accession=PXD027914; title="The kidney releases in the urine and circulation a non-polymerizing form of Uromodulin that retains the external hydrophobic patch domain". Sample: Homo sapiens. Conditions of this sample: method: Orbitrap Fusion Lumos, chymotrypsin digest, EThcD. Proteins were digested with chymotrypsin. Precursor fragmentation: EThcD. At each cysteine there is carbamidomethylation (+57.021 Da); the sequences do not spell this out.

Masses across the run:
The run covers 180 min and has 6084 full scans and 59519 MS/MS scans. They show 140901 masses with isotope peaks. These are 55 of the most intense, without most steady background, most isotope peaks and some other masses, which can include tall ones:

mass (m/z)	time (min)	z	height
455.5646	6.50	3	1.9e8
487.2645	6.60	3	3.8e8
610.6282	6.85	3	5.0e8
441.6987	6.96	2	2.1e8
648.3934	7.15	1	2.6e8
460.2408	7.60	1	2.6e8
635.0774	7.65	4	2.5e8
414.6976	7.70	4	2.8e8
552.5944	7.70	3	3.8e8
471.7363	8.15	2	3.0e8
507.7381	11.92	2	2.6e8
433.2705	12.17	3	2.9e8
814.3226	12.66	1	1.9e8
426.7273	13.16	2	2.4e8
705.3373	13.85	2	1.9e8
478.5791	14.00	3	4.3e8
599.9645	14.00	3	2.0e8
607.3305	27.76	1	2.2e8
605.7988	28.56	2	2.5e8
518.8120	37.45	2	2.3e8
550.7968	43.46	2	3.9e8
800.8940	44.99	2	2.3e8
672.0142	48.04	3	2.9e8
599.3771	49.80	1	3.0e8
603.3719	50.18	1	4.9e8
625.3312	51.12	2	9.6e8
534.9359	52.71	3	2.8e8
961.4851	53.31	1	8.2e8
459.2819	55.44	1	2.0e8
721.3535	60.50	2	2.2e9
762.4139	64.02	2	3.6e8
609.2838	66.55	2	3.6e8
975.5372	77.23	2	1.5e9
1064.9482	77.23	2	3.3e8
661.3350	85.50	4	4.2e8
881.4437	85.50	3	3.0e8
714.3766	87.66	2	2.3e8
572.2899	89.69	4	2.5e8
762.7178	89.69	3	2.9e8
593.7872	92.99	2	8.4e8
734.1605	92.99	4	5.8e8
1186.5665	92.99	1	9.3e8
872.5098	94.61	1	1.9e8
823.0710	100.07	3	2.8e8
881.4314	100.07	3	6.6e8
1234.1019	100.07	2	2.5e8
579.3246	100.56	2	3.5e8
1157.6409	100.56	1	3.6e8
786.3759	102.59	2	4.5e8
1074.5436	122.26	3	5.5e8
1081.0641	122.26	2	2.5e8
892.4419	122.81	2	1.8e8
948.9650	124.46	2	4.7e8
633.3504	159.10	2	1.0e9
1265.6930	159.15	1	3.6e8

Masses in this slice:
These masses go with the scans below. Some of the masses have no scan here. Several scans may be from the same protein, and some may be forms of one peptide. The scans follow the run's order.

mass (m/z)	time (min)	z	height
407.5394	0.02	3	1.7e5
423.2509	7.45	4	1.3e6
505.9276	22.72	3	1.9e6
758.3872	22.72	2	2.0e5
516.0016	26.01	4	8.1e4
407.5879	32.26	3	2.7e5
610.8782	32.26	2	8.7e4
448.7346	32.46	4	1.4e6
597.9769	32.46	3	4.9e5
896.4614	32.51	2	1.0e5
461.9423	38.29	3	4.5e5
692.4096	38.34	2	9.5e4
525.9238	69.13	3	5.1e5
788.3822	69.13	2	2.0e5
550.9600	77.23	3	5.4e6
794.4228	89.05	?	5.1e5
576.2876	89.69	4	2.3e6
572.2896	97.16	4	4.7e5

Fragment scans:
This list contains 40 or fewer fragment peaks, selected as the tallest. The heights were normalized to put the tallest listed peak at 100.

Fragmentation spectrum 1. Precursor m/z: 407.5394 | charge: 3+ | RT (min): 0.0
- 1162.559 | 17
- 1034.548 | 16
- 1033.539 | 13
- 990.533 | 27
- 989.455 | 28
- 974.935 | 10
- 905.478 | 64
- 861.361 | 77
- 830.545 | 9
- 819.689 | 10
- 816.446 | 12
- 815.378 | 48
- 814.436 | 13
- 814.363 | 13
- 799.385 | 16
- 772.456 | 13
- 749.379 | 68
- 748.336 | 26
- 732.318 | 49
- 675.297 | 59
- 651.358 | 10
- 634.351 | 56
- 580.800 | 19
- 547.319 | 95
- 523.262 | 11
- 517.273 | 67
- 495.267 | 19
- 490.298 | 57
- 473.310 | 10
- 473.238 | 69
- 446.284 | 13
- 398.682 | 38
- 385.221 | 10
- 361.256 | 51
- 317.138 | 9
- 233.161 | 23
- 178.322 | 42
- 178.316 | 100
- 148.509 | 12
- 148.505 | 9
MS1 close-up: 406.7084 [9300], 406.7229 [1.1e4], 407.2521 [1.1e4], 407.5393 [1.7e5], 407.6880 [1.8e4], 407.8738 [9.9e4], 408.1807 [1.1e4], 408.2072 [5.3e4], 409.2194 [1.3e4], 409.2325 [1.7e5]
Fragment annotation:
547.319: c5
861.361: z7
473.238: z3
749.379: c7
517.273: c9(2+)
905.478: c8
675.297: z5
490.298: c4
634.351: c6
361.256: c3
732.318: z6
989.455: z8
748.336: y6
233.161: c2
1034.548: c9 M+1
1033.539: c9
317.138: z2
Putative peptide: SKKEGSDRQW [99%]

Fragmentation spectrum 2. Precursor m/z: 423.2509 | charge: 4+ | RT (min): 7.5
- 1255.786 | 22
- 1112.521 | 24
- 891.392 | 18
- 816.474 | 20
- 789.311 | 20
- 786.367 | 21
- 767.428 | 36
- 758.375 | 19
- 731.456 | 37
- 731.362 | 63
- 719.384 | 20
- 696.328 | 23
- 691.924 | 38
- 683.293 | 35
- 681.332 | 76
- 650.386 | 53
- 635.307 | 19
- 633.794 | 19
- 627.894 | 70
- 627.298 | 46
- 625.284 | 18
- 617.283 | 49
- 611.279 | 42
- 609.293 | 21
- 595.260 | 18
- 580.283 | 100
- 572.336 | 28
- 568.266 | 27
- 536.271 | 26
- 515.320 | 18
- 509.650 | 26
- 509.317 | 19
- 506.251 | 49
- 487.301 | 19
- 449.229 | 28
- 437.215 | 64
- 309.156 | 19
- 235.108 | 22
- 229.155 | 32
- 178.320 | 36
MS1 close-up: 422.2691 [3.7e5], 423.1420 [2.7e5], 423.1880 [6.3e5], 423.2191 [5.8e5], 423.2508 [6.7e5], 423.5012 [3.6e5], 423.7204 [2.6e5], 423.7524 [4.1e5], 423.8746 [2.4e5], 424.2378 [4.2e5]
Fragment annotation:
627.894: z11(2+)
437.215: c3
650.386: c11(2+)
691.924: z12(2+)
572.336: c10(2+)
509.650: c13(3+) M+1
1255.786: z11+H
719.384: c6
509.317: c13(3+)
309.156: c2
515.320: z9(2+)
Putative peptide: YQQKPGKAPKRLIY [99%]

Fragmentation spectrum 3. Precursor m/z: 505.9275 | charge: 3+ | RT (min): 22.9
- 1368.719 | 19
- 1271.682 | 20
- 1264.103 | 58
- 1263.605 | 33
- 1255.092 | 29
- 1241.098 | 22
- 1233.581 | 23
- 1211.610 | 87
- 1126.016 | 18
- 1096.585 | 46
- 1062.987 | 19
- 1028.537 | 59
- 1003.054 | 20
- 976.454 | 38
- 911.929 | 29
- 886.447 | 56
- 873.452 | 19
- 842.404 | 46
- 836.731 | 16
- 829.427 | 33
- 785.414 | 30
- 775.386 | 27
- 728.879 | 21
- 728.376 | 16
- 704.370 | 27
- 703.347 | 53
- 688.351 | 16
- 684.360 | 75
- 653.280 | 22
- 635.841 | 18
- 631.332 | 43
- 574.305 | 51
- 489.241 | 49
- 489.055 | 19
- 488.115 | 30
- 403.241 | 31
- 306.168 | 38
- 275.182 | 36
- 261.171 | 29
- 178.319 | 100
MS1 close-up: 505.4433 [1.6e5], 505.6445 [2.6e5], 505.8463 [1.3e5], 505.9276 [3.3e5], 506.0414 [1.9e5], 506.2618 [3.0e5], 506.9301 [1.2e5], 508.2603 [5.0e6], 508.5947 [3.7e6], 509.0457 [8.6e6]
Fragment annotation:
1211.610: c11
684.360: c12(2+)
1028.537: z9
886.447: c8
489.241: c4
1096.585: c10
631.332: z5
306.168: z2
829.427: c7
704.370: y6
775.386: z7
1271.682: z11+H
635.841: z11(2+)
688.351: z6
Putative peptide: DNNKRPSGIPDRF [99%]

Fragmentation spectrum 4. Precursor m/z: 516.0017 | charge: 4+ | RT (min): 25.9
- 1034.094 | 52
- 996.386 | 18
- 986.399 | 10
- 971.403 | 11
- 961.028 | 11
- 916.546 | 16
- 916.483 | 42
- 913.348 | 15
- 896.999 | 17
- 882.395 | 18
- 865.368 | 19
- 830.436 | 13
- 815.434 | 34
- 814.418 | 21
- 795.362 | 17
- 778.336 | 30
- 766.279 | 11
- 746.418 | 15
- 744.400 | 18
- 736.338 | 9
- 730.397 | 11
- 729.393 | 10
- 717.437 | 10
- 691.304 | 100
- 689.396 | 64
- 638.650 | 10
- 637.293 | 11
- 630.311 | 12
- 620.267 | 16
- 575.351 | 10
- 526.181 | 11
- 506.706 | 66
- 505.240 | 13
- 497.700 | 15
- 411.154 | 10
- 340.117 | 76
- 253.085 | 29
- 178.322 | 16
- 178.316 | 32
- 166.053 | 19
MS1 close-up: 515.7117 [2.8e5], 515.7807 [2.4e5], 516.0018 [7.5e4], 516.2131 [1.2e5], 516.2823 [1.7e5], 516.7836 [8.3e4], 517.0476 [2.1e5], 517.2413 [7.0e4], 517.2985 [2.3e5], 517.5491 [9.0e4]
Fragment annotation:
630.311: c12(2+)
638.650: z18(3+)
736.338: z14(2+)
Putative peptide: MKLNSDGSHSKGDGIPDRF [60%]

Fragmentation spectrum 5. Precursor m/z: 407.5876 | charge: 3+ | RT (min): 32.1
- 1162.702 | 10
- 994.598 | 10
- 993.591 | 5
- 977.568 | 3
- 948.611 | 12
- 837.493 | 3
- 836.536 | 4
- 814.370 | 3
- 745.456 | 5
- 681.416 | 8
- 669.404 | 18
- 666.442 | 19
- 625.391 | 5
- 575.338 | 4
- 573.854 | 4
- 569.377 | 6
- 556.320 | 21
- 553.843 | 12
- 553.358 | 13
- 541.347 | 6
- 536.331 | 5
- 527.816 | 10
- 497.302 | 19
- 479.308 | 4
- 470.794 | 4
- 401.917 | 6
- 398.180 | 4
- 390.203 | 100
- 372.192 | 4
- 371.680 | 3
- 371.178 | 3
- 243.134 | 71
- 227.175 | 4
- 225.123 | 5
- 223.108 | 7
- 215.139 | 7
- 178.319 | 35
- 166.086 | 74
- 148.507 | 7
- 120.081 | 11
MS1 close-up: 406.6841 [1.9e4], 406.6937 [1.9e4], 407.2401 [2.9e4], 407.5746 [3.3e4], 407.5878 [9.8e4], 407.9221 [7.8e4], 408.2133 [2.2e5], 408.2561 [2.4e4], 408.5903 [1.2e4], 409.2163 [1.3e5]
Fragment annotation:
556.320: c5
497.302: c9(2+)
666.442: z6
669.404: c6
553.358: z5
553.843: c10(2+)
948.611: z9
569.377: y5
993.591: c9
227.175: y2-H2O
836.536: y8
837.493: c8
Putative peptide: QQKPGLAPRLL [99%]

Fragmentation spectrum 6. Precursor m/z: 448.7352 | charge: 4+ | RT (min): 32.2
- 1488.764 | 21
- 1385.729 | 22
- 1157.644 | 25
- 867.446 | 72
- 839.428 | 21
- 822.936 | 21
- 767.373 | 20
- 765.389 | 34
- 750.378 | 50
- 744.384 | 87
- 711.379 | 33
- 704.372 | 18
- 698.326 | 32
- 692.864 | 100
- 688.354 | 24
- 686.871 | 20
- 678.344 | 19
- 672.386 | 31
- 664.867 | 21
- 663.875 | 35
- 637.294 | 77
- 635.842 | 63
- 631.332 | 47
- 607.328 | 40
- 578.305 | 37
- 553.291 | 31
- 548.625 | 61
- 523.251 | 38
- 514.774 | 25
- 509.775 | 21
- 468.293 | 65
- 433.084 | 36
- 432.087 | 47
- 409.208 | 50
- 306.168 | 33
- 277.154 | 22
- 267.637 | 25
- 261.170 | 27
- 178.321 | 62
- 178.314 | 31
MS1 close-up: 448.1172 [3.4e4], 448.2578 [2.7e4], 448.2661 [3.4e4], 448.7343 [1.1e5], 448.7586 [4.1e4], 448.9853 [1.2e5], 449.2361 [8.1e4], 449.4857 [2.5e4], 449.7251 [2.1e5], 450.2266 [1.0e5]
Relative to scan 3, this peptide measures about 276.15 Da heavier. The peaks in common include scan 3's y6, z2, z5, z6 and z11(2+). Moved by the same mass: scan 3's c4 to 765.389 (c6 here).
Fragment annotation:
692.864: z12(2+)
744.384: c13(2+)
637.294: c5
635.842: z11(2+)
548.625: c14(3+)
409.208: c3
750.378: z13(2+)
631.332: z5
523.251: c4
765.389: c6
306.168: z2
553.291: c9(2+)
1157.644: z10+H
514.774: z9(2+)
267.637: y4(2+)
688.354: z6
277.154: b2
1385.729: z12+H
509.775: c8(2+)
686.871: c12(2+)
704.372: y6
Putative peptide: IYDNNKRPSGIPDRF [99%]

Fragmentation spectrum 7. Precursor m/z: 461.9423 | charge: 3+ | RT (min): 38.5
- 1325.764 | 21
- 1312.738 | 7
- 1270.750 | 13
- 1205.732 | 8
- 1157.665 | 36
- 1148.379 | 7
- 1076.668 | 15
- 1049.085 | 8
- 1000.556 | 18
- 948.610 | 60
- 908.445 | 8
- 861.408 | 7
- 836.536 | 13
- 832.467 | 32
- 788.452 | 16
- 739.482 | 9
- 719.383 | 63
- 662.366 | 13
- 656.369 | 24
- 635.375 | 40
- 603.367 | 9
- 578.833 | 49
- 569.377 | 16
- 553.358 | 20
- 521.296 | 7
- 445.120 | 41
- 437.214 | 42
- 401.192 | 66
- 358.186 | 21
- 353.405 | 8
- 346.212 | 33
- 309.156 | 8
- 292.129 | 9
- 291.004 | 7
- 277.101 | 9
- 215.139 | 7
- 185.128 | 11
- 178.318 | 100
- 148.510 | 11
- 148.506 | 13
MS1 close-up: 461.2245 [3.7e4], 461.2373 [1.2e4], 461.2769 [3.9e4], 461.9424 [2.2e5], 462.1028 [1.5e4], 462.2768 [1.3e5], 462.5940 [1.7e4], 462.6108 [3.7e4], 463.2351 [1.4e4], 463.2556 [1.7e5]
Against scan 5, the neutral mass is about 163.06 Da heavier. Shared peaks include that scan's y5, y8, z5 and z9. Moved by the same mass, divided by the ion's charge: that scan's c5 to 719.383 (c6 here), c6 to 832.467 (c7 here), c8 to 1000.556 (c9 here), c9(2+) to 578.833 (c10(2+) here), c10(2+) to 635.375 (c11(2+) here).
Fragment annotation:
719.383: c6
948.610: z9
578.833: c10(2+)
437.214: c3
635.375: c11(2+)
832.467: c7
553.358: z5
1000.556: c9
569.377: y5
1076.668: z10
836.536: y8
662.366: c5
185.128: internal LA
739.482: y7
292.129: b2
309.156: c2
1205.732: z11+H
Putative peptide: YQQKPGLAPRLL [99%]

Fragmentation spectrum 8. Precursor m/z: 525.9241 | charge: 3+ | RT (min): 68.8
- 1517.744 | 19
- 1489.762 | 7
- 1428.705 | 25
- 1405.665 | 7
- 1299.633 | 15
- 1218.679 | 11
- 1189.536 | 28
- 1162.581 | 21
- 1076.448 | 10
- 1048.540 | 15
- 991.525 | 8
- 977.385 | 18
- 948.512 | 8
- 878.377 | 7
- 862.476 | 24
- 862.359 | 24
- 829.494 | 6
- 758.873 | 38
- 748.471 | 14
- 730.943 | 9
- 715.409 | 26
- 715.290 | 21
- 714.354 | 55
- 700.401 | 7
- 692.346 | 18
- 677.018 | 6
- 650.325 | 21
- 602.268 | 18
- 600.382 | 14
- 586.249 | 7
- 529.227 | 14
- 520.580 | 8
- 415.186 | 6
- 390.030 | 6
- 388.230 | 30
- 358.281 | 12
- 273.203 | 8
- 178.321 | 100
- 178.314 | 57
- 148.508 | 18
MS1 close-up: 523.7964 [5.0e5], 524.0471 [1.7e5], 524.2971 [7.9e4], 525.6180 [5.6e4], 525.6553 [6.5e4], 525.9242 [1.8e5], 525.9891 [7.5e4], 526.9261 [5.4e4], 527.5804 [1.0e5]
Fragment annotation:
714.354: c12(2+)
388.230: c3
1189.536: z10
715.409: c6
862.359: z7
862.476: c7
715.290: z6
1162.581: c10
650.325: c11(2+)
977.385: z8
602.268: y5
1299.633: c11
1048.540: c9
600.382: c5
529.227: z4
1076.448: z9
273.203: c2
991.525: c8
586.249: z5
878.377: y7
415.186: z3
Putative peptide: RVDLVDFEGNHQF [99%]

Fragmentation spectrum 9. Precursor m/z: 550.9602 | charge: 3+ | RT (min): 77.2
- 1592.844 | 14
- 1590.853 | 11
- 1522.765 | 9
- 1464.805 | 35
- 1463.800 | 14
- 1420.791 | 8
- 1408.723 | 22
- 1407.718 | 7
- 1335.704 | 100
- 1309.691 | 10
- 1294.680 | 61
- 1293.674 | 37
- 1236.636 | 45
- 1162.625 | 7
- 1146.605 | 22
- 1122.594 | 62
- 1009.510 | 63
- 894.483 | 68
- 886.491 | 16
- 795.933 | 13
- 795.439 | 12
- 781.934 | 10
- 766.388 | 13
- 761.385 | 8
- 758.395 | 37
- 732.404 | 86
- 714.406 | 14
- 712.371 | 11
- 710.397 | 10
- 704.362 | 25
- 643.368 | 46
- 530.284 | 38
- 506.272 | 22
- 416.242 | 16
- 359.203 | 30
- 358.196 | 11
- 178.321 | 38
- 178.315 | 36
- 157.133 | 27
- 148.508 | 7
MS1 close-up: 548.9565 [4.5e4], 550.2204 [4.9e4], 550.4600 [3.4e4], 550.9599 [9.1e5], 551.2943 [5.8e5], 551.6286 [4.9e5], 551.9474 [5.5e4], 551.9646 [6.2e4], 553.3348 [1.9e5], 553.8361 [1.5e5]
Fragment annotation:
1335.704: c11
732.404: c12(2+)
894.483: c7
1009.510: c8
1122.594: c9
1294.680: z10+H
643.368: z5
1236.636: c10
530.284: z4
758.395: z6
1293.674: z10
359.203: c3
704.362: z11(2+)
1408.723: z11+H
1146.605: z9
506.272: c4
416.242: z3
886.491: z7
1463.800: c12
766.388: c6
358.196: c3-H
712.371: y11(2+)
1309.691: y10
1522.765: z12+H
761.385: z12(2+)
1407.718: z11
1162.625: y9
Putative peptide: LNNFYPKDINVKW [99%]

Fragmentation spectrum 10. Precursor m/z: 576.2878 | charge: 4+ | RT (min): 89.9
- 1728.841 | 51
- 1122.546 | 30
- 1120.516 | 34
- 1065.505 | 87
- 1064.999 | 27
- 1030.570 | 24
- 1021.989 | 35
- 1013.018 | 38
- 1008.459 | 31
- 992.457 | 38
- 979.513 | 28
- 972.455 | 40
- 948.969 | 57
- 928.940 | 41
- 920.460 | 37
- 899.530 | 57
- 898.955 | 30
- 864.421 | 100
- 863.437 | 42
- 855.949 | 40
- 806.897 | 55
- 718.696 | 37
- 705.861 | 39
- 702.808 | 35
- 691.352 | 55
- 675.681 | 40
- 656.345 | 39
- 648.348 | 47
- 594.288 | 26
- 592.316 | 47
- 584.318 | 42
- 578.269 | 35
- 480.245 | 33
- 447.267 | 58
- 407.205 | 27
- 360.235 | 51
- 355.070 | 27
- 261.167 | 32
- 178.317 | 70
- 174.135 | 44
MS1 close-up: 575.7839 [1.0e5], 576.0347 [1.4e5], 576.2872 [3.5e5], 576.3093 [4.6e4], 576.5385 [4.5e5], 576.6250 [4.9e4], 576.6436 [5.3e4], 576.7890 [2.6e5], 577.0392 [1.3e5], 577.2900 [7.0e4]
Fragment annotation:
864.421: z14(2+)
1065.505: z18(2+)
447.267: c4
899.530: c8
948.969: c16(2+)
806.897: c13(2+)
691.352: z6
360.235: c3
1728.841: z14+H
592.316: c10(2+)
174.135: c1
863.437: c14(2+)
928.940: z15(2+)
675.681: c17(3+)
972.455: z16(2+)
656.345: c11(2+)
1013.018: c17(2+)
992.457: z8
718.696: c18(3+)
920.460: c15(2+)
1021.989: z17(2+)
578.269: z5
702.808: z11(2+)
1120.516: z9
480.245: y4
261.167: c2
407.205: z3
1064.999: y18-NH3(2+)
594.288: y5
Putative peptide: RSVSELPIM[Oxidation]HQDWLNGKEF [85%]; RSVSELPIMHQDW[Oxidation]LNGKEF [5%]

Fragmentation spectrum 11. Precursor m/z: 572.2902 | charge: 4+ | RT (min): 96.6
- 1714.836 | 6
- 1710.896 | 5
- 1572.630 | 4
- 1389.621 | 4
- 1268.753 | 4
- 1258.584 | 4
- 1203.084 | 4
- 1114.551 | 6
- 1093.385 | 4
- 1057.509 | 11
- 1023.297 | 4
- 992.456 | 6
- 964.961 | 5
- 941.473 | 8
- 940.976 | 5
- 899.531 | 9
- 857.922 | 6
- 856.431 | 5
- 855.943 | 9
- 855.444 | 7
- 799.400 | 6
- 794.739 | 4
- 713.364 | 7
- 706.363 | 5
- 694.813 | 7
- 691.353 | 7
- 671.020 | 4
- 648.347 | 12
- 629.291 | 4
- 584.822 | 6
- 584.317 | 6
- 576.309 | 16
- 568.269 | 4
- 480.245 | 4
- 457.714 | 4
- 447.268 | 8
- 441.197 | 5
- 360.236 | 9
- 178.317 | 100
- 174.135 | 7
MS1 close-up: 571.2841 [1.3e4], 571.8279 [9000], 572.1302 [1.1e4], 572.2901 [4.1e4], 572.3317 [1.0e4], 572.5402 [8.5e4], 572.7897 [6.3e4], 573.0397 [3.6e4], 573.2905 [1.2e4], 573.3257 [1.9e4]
Relative to scan 10, the neutral mass is about 15.99 Da lighter. The peaks in common include that scan's c1, c3, c4, c8, y4, z6 and z8. Shifted by that mass, divided by the ion's charge: that scan's c10(2+) to 584.317, c11(2+) to 648.347, c14(2+) to 855.444, c16(2+) to 940.976, c18(3+) to 713.364.
Fragment annotation:
576.309: c5
648.347: c11(2+)
1057.509: z18(2+)
899.531: c8
360.236: c3
855.943: c14(2+) M+1
941.473: c16(2+) M+1
447.268: c4
174.135: c1
691.353: z6
694.813: z11(2+)
713.364: c18(3+)
855.444: c14(2+)
584.822: c10(2+) M+1
992.456: z8
584.317: c10(2+)
856.431: z14(2+)
940.976: c16(2+)
480.245: y4
629.291: z10(2+)
1389.621: z11+H
1258.584: z10+H
Putative peptide: RSVSELPIMHQDWLNGKEF [99%]

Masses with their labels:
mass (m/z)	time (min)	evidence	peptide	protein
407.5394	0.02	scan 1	SKKEGSDRQW	DPT
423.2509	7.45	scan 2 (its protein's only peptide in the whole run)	YQQKPGKAPKRLIY	IGKV1-17 (rests on one peptide)
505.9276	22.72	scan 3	DNNKRPSGIPDRF	IGLV1-51
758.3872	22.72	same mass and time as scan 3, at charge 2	DNNKRPSGIPDRF	IGLV1-51
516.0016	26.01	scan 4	MKLNSDGSHSKGDGIPDRF (uncertain)	IGLV4-69, if the peptide is right
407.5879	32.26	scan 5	QQKPGLAPRLL	IGKV3D-20
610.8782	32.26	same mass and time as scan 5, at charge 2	QQKPGLAPRLL	IGKV3D-20
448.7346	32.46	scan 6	IYDNNKRPSGIPDRF	IGLV1-51
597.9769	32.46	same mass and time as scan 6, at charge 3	IYDNNKRPSGIPDRF	IGLV1-51
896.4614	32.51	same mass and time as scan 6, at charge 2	IYDNNKRPSGIPDRF	IGLV1-51
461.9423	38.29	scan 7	YQQKPGLAPRLL	IGKV3D-20
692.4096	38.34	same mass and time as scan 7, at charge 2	YQQKPGLAPRLL	IGKV3D-20
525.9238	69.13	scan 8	RVDLVDFEGNHQF	FCN1
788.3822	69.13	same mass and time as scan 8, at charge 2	RVDLVDFEGNHQF	FCN1
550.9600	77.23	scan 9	LNNFYPKDINVKW	-
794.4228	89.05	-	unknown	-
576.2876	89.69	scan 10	RSVSELPIM[Oxidation]HQDWLNGKEF (site uncertain)	-
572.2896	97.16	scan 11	RSVSELPIMHQDWLNGKEF	-

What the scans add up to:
- Scans 3 and 6: 2 peptides of Immunoglobulin lambda variable 1-51 (IGLV1-51, P01701). These scans cover residues 68-82 of its 117 residues.
- Scans 5 and 7: 2 peptides of Immunoglobulin kappa variable 3D-20 (IGKV3D-20, A0A0C4DH25). These scans cover residues 57-68 of its 116 residues.